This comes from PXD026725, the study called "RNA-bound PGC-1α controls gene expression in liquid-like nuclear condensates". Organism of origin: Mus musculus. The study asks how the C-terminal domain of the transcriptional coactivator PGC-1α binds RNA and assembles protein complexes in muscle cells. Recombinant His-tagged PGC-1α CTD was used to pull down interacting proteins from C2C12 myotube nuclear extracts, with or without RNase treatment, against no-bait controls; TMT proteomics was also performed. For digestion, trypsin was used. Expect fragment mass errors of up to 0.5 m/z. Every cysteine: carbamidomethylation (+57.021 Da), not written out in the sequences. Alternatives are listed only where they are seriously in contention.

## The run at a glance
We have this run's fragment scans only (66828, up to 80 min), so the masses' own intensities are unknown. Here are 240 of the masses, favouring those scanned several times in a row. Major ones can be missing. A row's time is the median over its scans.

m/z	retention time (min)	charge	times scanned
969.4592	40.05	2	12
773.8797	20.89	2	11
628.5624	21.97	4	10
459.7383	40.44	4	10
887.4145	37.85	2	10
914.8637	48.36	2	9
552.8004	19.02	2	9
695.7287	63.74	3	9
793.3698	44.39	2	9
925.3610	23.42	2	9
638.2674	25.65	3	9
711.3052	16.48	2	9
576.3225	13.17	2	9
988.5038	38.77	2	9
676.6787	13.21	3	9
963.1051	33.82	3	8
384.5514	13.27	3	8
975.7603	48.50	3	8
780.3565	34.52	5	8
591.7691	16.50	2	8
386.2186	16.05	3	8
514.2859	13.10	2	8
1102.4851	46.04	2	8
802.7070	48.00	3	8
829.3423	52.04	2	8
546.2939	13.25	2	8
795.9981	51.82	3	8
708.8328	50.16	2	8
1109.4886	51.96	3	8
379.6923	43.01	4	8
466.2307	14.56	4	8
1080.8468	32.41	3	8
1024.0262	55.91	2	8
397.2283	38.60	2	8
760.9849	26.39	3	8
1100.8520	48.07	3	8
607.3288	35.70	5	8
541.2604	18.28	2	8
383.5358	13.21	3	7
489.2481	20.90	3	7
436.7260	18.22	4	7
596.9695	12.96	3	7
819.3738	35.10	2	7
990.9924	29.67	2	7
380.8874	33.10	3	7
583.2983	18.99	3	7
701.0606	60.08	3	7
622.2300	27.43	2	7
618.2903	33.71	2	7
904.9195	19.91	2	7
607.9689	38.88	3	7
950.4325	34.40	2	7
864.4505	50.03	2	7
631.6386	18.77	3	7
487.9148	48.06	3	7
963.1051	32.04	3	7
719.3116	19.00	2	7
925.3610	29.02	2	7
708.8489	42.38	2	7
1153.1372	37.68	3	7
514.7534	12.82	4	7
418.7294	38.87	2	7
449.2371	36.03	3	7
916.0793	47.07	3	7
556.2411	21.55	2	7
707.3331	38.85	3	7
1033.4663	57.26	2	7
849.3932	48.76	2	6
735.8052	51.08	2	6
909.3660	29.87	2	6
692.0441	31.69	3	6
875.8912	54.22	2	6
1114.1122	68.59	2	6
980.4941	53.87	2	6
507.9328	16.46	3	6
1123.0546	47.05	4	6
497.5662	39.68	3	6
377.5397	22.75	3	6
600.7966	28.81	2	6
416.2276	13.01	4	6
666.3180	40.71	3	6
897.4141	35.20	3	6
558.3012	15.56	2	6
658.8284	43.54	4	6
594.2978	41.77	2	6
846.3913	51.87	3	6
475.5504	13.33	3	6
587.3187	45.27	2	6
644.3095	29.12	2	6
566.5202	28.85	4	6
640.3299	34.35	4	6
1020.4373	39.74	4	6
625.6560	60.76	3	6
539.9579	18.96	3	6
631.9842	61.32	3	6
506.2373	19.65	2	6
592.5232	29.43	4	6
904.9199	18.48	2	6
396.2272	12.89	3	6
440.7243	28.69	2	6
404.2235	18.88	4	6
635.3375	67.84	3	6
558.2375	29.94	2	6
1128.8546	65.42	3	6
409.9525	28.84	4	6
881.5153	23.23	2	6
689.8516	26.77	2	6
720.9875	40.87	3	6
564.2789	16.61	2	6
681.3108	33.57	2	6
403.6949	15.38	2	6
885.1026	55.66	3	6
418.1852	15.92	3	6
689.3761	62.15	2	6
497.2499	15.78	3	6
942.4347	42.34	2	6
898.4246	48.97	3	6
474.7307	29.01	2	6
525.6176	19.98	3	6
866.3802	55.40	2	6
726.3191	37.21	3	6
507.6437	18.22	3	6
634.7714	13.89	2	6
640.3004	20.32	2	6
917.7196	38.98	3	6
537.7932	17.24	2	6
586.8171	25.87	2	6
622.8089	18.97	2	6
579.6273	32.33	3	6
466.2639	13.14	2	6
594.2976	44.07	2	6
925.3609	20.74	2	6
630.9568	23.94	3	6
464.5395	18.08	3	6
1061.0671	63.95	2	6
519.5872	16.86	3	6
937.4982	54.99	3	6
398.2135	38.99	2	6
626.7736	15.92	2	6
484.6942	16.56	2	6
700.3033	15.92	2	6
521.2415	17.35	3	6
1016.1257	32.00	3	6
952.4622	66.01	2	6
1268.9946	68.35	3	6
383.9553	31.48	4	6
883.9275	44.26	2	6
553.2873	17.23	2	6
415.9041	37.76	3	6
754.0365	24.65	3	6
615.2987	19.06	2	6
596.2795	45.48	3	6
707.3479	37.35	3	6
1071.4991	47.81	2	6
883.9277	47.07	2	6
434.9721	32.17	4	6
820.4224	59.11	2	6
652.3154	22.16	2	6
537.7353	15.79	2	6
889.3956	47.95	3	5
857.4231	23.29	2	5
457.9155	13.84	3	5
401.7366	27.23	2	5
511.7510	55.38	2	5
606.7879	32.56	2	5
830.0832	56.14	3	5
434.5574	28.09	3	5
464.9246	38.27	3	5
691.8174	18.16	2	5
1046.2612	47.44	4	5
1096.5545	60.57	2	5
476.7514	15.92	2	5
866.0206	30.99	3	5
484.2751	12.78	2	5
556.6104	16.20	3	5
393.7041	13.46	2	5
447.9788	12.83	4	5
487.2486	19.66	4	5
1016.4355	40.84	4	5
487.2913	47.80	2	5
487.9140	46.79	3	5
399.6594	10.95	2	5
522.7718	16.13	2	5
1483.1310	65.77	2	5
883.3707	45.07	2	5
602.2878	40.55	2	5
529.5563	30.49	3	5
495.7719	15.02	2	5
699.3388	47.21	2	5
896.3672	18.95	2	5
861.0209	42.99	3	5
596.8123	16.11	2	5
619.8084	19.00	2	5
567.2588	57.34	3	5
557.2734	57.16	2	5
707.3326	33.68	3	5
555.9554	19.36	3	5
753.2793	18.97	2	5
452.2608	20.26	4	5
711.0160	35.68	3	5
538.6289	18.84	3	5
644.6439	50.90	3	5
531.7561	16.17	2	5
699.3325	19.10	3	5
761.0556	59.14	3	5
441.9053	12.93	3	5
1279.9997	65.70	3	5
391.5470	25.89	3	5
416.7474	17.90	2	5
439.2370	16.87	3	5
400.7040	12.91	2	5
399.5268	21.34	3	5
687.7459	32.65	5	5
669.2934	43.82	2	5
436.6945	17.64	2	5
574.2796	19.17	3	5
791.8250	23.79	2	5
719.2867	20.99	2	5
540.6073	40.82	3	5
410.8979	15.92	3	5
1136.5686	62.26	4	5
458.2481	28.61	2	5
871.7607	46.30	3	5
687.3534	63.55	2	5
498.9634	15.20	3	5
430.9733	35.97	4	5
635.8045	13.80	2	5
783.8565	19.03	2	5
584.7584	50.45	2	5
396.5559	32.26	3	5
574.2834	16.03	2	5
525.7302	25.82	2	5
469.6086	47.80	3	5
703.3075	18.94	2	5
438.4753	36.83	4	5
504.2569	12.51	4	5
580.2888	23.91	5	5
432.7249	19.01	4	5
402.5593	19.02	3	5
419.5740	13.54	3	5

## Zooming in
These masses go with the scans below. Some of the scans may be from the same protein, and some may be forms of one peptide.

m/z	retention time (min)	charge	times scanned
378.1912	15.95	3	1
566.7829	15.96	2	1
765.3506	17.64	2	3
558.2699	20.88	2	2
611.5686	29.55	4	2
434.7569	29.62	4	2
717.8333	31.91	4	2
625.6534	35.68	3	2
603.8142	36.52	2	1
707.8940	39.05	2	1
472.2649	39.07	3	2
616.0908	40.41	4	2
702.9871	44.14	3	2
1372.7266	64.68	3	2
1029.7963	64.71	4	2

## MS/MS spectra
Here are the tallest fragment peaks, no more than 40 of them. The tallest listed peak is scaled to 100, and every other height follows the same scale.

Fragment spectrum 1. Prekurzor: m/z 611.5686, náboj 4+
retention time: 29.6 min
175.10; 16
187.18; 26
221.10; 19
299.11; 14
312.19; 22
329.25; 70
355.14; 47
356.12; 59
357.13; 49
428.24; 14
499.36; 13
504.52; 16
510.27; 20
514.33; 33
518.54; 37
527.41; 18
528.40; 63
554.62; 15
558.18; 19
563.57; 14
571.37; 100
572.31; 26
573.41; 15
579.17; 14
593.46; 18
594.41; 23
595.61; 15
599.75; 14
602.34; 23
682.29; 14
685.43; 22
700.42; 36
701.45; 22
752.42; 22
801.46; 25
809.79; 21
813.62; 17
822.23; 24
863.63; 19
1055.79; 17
Peak labels: 175.10 (y(1)), 514.33 (y(5)), 571.37 (y(6)), 700.42 (y(7)), 801.46 (y(8)), 428.24 (b(4)), 527.41 (b(5)), 685.43 (b(7)), 822.23 (b(17)^2+), 682.29 (y(7)-18), 863.63 (b(18)-18^2+), 312.19 (y(3)-17 or b(3)-17), 329.25 (y(3) or b(3)), 510.27 (b(16)^3+ or b(5)-17), 572.31 (y(6) iso1), 701.45 (y(7) iso1)
Match: KISVVSATKGVQAGNSDTEGGQPGR
Estimated confidence: 99%

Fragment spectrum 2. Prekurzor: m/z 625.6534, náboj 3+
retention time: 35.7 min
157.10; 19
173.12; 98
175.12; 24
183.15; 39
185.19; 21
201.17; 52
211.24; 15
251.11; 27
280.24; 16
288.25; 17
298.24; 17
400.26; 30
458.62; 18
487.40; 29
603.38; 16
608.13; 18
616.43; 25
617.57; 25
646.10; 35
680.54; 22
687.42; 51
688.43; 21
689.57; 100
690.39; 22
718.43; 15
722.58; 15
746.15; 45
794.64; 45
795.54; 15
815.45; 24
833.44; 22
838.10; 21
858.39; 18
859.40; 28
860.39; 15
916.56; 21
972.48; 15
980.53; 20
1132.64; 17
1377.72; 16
Peak labels: 175.12 (y(1)), 400.26 (y(4)), 487.40 (y(5)), 616.43 (y(6)), 687.42 (y(7)), 815.45 (y(8)), 916.56 (y(9)), 458.62 (y(9)^2+), 1132.64 (y(11)), 617.57 (y(12)^2+), 646.10 (y(13)^2+), 1377.72 (y(14)), 689.57 (y(14)^2+), 746.15 (y(15)^2+), 794.64 (y(16)^2+), 838.10 (y(17)^2+), 201.17 (b(2)), 288.25 (b(3)), 157.10 (y(1)-18), 680.54 (y(14)-18^2+), 183.15 (b(2)-18), 173.12 (a(2)), 688.43 (y(7) iso1)
Match: SLSPLSGTTDTKAESPAGR
Estimated confidence: 99%

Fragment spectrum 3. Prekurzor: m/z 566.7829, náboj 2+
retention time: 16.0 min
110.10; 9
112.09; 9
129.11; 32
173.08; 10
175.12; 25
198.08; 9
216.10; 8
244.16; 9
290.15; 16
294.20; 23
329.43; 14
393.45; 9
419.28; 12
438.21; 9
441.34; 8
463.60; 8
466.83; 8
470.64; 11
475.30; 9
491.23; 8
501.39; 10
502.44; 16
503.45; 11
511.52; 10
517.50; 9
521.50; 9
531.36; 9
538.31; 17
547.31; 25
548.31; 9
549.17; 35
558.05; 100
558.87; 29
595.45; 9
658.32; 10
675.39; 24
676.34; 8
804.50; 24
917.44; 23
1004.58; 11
Peak labels: 175.12 (y(1)), 290.15 (y(2)), 419.28 (y(3)), 547.31 (y(4)), 675.39 (y(5)), 804.50 (y(6)), 917.44 (y(7)), 1004.58 (y(8)), 216.10 (b(2)), 658.32 (y(5)-17), 198.08 (b(2)-18), 558.05 (precursor-18^2+), 548.31 (y(4) iso1), 676.34 (y(5) iso1)
Match: QSLEQKEDR
Estimated confidence: 99%

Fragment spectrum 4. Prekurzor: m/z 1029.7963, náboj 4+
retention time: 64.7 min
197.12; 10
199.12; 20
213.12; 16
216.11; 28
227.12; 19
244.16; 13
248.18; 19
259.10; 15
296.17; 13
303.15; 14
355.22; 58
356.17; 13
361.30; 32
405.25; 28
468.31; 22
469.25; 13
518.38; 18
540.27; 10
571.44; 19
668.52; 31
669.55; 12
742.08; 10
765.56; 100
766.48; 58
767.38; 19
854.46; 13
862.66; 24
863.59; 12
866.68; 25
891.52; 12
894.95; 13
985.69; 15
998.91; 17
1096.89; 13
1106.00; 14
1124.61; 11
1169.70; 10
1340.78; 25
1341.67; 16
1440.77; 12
Peak labels: 248.18 (y(2)), 361.30 (y(3)), 571.44 (y(5)), 668.52 (y(6)), 765.56 (y(7)), 866.68 (y(8)), 1124.61 (y(10)), 1340.78 (y(12)), 216.11 (b(2)), 303.15 (b(3)), 244.16 (b(5)^2+), 891.52 (b(9)), 1106.00 (b(21)^2+), 199.12 (b(2)-17), 669.55 (y(6) iso1), 766.48 (y(7) iso1), 1341.67 (y(12) iso1)
Match: SQSPSPPPLPEDLEKAPVVLQPEQIVSEEETPPPLLTK
Estimated confidence: 90%

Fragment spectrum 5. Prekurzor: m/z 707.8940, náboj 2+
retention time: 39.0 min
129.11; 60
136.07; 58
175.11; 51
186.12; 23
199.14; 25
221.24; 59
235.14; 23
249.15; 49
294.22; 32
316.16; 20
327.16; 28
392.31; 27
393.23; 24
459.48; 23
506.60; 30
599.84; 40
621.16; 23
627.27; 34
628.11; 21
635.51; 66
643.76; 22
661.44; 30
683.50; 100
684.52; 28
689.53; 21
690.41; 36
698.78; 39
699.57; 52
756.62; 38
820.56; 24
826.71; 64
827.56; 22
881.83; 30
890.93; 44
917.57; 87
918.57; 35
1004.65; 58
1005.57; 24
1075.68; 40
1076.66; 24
Peak labels: 175.11 (y(1)), 683.50 (y(6)), 820.56 (y(7)), 917.57 (y(8)), 459.48 (y(8)^2+), 1004.65 (y(9)), 1075.68 (y(10)), 643.76 (y(12)^2+), 621.16 (b(12)^2+), 199.14 (a(2)), 698.78 (precursor-18^2+), 684.52 (y(6) iso1), 918.57 (y(8) iso1), 1005.57 (y(9) iso1), 1076.66 (y(10) iso1)
Match: EPLASPHPAQLVR
Estimated confidence: 99%

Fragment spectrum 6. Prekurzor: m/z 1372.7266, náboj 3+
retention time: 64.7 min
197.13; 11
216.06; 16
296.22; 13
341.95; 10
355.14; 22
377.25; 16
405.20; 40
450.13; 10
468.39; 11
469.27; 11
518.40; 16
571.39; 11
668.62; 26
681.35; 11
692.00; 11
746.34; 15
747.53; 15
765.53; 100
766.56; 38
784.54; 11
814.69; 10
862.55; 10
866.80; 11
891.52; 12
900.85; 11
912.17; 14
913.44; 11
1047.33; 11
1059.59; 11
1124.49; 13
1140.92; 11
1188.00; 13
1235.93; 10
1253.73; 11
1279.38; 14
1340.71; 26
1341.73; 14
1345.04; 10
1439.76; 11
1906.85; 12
The same neutral mass as scan 4, in a different charge state and at about the same time. Shared peaks include that scan's b(2), b(9), y(5), y(6), y(7), y(8) and y(12).
Peak labels: 571.39 (y(5)), 668.62 (y(6)), 765.53 (y(7)), 866.80 (y(8)), 1253.73 (y(11)), 1340.71 (y(12)), 1439.76 (y(13)), 1906.85 (y(17)), 216.06 (b(2)), 681.35 (b(7)), 891.52 (b(9)), 747.53 (y(7)-18), 469.27 (b(5)-18), 1124.49 (y(10) or y(20)^2+), 766.56 (y(7) iso1), 1341.73 (y(12) iso1)
Match: SQSPSPPPLPEDLEKAPVVLQPEQIVSEEETPPPLLTK
Estimated confidence: 90%

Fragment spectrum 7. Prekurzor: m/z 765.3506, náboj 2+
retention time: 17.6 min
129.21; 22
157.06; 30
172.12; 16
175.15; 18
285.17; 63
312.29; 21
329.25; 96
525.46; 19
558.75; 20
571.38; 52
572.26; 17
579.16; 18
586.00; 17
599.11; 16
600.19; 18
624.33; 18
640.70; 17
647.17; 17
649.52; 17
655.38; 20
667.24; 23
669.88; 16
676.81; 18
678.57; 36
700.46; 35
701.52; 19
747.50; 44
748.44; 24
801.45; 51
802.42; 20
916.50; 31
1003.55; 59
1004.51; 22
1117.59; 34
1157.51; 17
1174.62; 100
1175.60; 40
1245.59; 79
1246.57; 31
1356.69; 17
Relative to scan 1, the neutral mass is about 913.56 Da lighter. Recurring here: that scan's y(1), y(6), y(7) and y(8).
Peak labels: 175.15 (y(1)), 329.25 (y(3)), 571.38 (y(6)), 700.46 (y(7)), 801.45 (y(8)), 916.50 (y(9)), 1003.55 (y(10)), 1117.59 (y(11)), 1174.62 (y(12)), 1245.59 (y(13)), 157.06 (b(2)), 285.17 (b(3)), 312.29 (y(3)-17), 1157.51 (y(12)-17), 1356.69 (y(14)-17), 129.21 (a(2)), 572.26 (y(6) iso1), 701.52 (y(7) iso1), 802.42 (y(8) iso1), 1004.51 (y(10) iso1), 1175.60 (y(12) iso1), 1246.57 (y(13) iso1)
Match: GVQAGNSDTEGGQPGR
Estimated confidence: 99%

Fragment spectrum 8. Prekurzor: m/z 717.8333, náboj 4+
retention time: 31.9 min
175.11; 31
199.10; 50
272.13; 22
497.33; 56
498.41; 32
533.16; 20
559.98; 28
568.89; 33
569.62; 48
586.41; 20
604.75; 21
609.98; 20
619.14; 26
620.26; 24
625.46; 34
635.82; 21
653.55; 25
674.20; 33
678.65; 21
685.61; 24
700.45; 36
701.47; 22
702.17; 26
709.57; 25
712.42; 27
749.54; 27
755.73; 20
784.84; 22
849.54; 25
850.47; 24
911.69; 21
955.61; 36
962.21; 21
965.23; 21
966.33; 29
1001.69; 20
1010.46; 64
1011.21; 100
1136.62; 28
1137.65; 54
Peak labels: 175.11 (y(1)), 272.13 (y(2)), 497.33 (y(4)), 955.61 (y(8)), 586.41 (y(10)^2+), 962.21 (y(17)^2+), 1010.46 (y(18)^2+), 674.20 (y(18)^3+), 755.73 (y(20)^3+), 849.54 (b(16)^2+ or b(8))
Match: VSDSESEDPPRPQASDSESEELPKPR
Estimated confidence: 90%

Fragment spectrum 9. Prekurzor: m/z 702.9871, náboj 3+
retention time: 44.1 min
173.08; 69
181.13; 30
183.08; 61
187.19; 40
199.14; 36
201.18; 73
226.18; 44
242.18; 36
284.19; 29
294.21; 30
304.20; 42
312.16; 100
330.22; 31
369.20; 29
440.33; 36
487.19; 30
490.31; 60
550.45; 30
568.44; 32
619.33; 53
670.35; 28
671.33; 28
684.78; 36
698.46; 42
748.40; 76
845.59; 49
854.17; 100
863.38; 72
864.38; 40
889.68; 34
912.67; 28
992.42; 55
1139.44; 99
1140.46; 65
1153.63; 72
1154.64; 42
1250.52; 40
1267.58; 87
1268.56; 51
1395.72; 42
Peak labels: 304.20 (y(2)), 490.31 (y(4)), 619.33 (y(5)), 748.40 (y(6)), 863.38 (y(7)), 992.42 (y(8)), 1139.44 (y(9)), 1267.58 (y(10)), 1395.72 (y(11)), 698.46 (y(11)^2+), 854.17 (y(14)^2+), 889.68 (y(15)^2+), 201.18 (b(2)), 330.22 (b(3)), 312.16 (b(3)-18), 671.33 (b(12)-18^2+), 173.08 (a(2)), 864.38 (y(7) iso1), 1140.46 (y(9) iso1), 1268.56 (y(10) iso1)
Match: EAEAPTLKQFEDEEGEER
Estimated confidence: 99%

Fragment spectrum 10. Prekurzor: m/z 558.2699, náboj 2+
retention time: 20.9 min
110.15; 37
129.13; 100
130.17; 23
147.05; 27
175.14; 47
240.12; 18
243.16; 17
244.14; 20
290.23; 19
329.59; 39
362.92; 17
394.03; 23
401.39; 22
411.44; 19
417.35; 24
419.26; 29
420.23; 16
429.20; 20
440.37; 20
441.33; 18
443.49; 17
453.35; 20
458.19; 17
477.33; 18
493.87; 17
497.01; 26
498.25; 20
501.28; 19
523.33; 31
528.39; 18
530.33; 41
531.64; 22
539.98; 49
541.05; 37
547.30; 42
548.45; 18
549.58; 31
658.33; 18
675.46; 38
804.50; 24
Compared with scan 3, this peptide measures about 17.03 Da lighter. Recurring here: that scan's y(1), y(2), y(3), y(4), y(5) and y(6).
Peak labels: 175.14 (y(1)), 290.23 (y(2)), 419.26 (y(3)), 547.30 (y(4)), 675.46 (y(5)), 804.50 (y(6)), 530.33 (y(4)-17), 658.33 (y(5)-17), 549.58 (precursor-18^2+), 548.45 (y(4) iso1)
Match: (-17.03)-QSLEQKEDR
Estimated confidence: 99%

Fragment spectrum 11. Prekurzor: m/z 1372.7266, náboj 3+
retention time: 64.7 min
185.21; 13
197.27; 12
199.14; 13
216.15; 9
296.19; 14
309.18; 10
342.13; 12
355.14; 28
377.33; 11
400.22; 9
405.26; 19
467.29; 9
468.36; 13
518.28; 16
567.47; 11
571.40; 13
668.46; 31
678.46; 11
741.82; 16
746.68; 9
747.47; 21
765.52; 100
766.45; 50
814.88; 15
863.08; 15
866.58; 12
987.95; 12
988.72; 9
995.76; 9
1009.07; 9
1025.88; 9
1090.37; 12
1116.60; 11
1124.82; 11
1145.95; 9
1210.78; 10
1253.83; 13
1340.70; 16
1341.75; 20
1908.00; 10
Same precursor as scan 6 and at about the same time. The peaks in common include that scan's b(2), y(5), y(6), y(7), y(8), y(11) and y(12).
Peak labels: 571.40 (y(5)), 668.46 (y(6)), 765.52 (y(7)), 866.58 (y(8)), 995.76 (y(9)), 1253.83 (y(11)), 1340.70 (y(12)), 1210.78 (y(33)^3+), 1908.00 (y(35)^2+), 216.15 (b(2)), 400.22 (b(4)), 747.47 (y(7)-18), 199.14 (b(2)-17), 1145.95 (y(31)^3+ or b(22)-17^2+), 766.45 (y(7) iso1)
Match: SQSPSPPPLPEDLEKAPVVLQPEQIVSEEETPPPLLTK
Estimated confidence: 90%

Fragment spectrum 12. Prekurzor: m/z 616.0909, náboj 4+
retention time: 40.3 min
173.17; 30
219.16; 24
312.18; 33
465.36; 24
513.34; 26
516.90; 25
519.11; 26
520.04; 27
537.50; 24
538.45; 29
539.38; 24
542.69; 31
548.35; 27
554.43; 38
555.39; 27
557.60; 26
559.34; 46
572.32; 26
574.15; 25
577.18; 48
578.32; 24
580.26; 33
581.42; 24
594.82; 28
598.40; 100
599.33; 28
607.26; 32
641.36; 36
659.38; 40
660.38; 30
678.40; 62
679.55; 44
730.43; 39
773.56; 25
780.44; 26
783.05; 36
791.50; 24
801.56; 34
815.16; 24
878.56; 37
Peak labels: 577.18 (y(5)), 678.40 (y(6)), 791.50 (y(7)), 878.56 (y(8)), 780.44 (y(14)^2+), 554.43 (y(15)^3+), 659.38 (b(6)), 730.43 (b(7)), 801.56 (b(8)), 580.26 (b(11)^2+), 641.36 (b(6)-18), 773.56 (y(7)-18 or a(8)), 578.32 (y(5) iso1)
Match: RWGASTAATQKKPSISITTESLK
Estimated confidence: 90%

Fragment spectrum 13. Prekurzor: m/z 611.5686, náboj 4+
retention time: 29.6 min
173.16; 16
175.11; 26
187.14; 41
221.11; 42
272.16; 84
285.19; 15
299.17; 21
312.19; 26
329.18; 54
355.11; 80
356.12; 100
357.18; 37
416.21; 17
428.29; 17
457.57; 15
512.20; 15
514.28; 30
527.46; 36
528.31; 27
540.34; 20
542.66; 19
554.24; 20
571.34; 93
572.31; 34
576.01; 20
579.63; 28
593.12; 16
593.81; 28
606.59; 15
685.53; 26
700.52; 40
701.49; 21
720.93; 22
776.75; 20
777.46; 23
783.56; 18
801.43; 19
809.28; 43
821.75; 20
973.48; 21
The same precursor as scan 1 and at about the same time. The peaks in common include scan 1's b(4), b(5), b(7), y(1), y(5), y(6), y(7) and y(8).
Peak labels: 175.11 (y(1)), 514.28 (y(5)), 571.34 (y(6)), 700.52 (y(7)), 801.43 (y(8)), 428.29 (b(4)), 527.46 (b(5)), 685.53 (b(7)), 720.93 (b(15)^2+), 554.24 (y(6)-17), 312.19 (b(3)-17 or y(3)-17), 329.18 (y(3) or b(3)), 572.31 (y(6) iso1), 701.49 (y(7) iso1)
Match: KISVVSATKGVQAGNSDTEGGQPGR
Estimated confidence: 99%

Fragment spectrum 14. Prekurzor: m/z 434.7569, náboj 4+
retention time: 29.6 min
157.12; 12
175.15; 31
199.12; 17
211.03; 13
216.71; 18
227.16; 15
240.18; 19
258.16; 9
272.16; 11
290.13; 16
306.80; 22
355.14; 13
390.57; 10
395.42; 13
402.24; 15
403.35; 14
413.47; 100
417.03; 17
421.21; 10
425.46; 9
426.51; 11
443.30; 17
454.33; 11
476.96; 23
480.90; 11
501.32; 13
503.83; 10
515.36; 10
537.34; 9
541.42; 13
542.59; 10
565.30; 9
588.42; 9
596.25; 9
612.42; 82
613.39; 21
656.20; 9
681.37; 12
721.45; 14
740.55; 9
Peak labels: 175.15 (y(1)), 402.24 (y(3)), 515.36 (y(4)), 612.42 (y(5)), 740.55 (y(6)), 656.20 (y(11)^2+), 480.90 (y(12)^3+), 157.12 (y(1)-18), 537.34 (b(5)-17), 613.39 (y(5) iso1)
Match: AKPEKVVDEKPLNIR
Estimated confidence: 99%

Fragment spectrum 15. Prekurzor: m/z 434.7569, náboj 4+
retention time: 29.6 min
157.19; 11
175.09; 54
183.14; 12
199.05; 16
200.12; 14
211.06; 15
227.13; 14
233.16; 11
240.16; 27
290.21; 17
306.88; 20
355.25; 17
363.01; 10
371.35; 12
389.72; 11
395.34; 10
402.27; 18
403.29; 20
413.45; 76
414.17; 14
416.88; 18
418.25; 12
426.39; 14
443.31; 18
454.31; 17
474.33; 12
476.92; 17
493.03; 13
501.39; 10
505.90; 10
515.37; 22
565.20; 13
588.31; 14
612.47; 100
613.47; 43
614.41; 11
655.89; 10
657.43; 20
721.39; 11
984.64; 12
Same precursor as scan 14 and at about the same time. The peaks in common include that scan's y(1), y(3), y(4), y(5) and y(11)^2+.
Peak labels: 175.09 (y(1)), 402.27 (y(3)), 515.37 (y(4)), 612.47 (y(5)), 306.88 (y(5)^2+), 984.64 (y(8)), 493.03 (y(8)^2+), 655.89 (y(11)^2+), 290.21 (b(8)^3+), 157.19 (y(1)-18), 183.14 (b(2)-17), 426.39 (b(4) or y(7)-18^2+), 613.47 (y(5) iso1)
Match: AKPEKVVDEKPLNIR
Estimated confidence: 99%

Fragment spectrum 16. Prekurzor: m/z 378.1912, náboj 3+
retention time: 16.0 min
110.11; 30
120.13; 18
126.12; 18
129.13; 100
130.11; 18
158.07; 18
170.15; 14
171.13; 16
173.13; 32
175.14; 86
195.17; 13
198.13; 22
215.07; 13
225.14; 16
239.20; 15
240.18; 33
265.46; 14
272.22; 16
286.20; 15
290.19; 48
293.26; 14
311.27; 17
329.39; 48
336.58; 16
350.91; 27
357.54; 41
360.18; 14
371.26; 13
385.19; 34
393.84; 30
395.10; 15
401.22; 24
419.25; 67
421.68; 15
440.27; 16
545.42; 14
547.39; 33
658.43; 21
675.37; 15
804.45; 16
Same neutral mass as scan 3, in a different charge state and at about the same time. The peaks in common include that scan's y(1), y(2), y(3), y(4), y(5) and y(6).
Peak labels: 175.14 (y(1)), 290.19 (y(2)), 419.25 (y(3)), 547.39 (y(4)), 675.37 (y(5)), 804.45 (y(6)), 357.54 (b(6)^2+), 272.22 (y(2)-18), 401.22 (y(3)-18), 198.13 (b(2)-18), 311.27 (b(3)-18), 440.27 (b(4)-18), 329.39 (y(5)-18^2+ or b(3))
Match: QSLEQKEDR
Estimated confidence: 99%

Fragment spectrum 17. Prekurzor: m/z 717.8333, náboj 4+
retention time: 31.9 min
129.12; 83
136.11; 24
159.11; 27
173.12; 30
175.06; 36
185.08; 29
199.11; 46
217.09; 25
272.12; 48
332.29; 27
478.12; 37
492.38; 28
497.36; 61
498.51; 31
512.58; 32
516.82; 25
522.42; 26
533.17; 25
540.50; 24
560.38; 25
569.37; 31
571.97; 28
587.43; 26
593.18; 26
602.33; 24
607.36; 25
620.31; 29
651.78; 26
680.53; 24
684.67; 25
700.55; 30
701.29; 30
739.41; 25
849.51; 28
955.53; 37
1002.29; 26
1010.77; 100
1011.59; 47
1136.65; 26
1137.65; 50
Same precursor as scan 8 and at about the same time. The peaks in common include that scan's y(1), y(2), y(4), y(8) and y(18)^2+.
Peak labels: 175.06 (y(1)), 272.12 (y(2)), 497.36 (y(4)), 739.41 (y(6)), 955.53 (y(8)), 1010.77 (y(18)^2+), 522.42 (b(10)^2+), 159.11 (a(2)), 849.51 (b(16)^2+ or b(8))
Match: VSDSESEDPPRPQASDSESEELPKPR
Estimated confidence: 60%

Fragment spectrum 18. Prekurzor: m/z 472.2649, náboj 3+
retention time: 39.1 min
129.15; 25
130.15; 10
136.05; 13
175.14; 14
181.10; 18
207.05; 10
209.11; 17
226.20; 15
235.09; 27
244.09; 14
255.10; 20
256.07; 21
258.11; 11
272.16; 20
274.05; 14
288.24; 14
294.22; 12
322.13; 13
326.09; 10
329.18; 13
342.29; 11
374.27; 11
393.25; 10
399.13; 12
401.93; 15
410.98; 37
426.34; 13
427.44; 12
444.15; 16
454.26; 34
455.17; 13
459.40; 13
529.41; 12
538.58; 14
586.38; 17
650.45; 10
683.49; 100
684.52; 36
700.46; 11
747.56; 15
The same neutral mass as scan 5, at another charge and at about the same time. Recurring here: that scan's y(1), y(6) and y(8)^2+.
Peak labels: 175.14 (y(1)), 274.05 (y(2)), 586.38 (y(5)), 683.49 (y(6)), 342.29 (y(6)^2+), 410.98 (y(7)^2+), 459.40 (y(8)^2+), 538.58 (y(10)^2+), 209.11 (b(2)-18), 322.13 (b(3)-18), 393.25 (b(4)-18), 684.52 (y(6) iso1)
Match: EPLASPHPAQLVR
Estimated confidence: 99%

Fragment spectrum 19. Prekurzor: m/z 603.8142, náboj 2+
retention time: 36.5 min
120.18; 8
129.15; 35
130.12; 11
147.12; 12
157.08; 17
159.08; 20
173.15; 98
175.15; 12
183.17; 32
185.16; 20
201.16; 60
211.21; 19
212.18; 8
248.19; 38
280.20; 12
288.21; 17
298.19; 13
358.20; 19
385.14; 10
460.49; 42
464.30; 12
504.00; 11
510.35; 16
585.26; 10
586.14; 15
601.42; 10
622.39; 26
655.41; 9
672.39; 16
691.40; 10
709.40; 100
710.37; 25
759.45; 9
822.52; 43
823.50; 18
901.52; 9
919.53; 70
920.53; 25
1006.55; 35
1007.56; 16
Relative to scan 2, this peptide measures about 668.32 Da lighter. Recurring here: scan 2's b(2) and b(3). Moved by the same mass, divided by the ion's charge: that scan's y(8) to 147.12 (y(1) here), y(9) to 248.19 (y(2) here), y(11) to 464.30 (y(4) here), y(14) to 709.40 (y(7) here), y(16)^2+ to 460.49 (y(9)^2+ here).
Peak labels: 147.12 (y(1)), 248.19 (y(2)), 464.30 (y(4)), 622.39 (y(6)), 709.40 (y(7)), 822.52 (y(8)), 919.53 (y(9)), 460.49 (y(9)^2+), 1006.55 (y(10)), 504.00 (y(10)^2+), 201.16 (b(2)), 288.21 (b(3)), 385.14 (b(4)), 585.26 (b(6)), 129.15 (y(1)-18), 691.40 (y(7)-18), 901.52 (y(9)-18), 183.17 (b(2)-18), 173.15 (a(2)), 710.37 (y(7) iso1), 823.50 (y(8) iso1), 920.53 (y(9) iso1), 1007.56 (y(10) iso1)
Match: SLSPLSGTTDTK
Estimated confidence: 99%

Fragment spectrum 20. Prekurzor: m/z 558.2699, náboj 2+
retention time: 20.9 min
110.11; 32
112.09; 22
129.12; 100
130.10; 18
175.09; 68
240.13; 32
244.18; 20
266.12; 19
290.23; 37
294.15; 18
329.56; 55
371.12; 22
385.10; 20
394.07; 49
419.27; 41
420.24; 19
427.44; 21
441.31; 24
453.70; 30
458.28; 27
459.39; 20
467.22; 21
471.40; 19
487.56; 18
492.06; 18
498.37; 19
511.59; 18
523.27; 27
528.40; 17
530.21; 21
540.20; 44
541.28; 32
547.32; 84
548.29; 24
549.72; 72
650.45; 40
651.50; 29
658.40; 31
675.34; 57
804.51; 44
The same precursor as scan 10 and at about the same time. Recurring here: scan 10's y(1), y(2), y(3), y(4), y(5) and y(6).
Peak labels: 175.09 (y(1)), 290.23 (y(2)), 419.27 (y(3)), 547.32 (y(4)), 675.34 (y(5)), 804.51 (y(6)), 112.09 (b(1)), 441.31 (b(4)), 471.40 (b(8)^2+), 294.15 (b(3)-18), 548.29 (y(4) iso1)
Match: (-17.03)-QSLEQKEDR
Estimated confidence: 99%

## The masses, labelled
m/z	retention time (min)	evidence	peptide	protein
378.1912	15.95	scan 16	QSLEQKEDR	a variant or close relative of Acin1
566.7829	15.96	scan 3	QSLEQKEDR	a variant or close relative of Acin1
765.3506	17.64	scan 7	GVQAGNSDTEGGQPGR	Acin1
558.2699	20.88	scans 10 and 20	(-17.03)-QSLEQKEDR	a variant or close relative of Acin1
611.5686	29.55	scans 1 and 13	KISVVSATKGVQAGNSDTEGGQPGR	Acin1
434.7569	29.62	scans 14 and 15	AKPEKVVDEKPLNIR	Acin1
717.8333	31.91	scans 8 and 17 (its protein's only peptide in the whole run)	VSDSESEDPPRPQASDSESEELPKPR	Iws1 (rests on one peptide)
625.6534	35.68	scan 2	SLSPLSGTTDTKAESPAGR	Acin1
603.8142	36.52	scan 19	SLSPLSGTTDTK	Acin1
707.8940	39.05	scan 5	EPLASPHPAQLVR	a variant or close relative of Acin1
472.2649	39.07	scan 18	EPLASPHPAQLVR	a variant or close relative of Acin1
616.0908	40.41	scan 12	RWGASTAATQKKPSISITTESLK	Acin1
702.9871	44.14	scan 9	EAEAPTLKQFEDEEGEER	Acin1
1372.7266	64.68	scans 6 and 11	SQSPSPPPLPEDLEKAPVVLQPEQIVSEEETPPPLLTK	Acin1
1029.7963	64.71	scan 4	SQSPSPPPLPEDLEKAPVVLQPEQIVSEEETPPPLLTK	Acin1

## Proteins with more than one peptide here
- Scans 1, 2, 3, 4, 5, 6, 7, 9, 10, 11, 12, 13, 14, 15, 16, 18, 19 and 20: 10 peptides of Apoptotic chromatin condensation inducer in the nucleus (Acin1, Q9JIX8) or of its close relatives.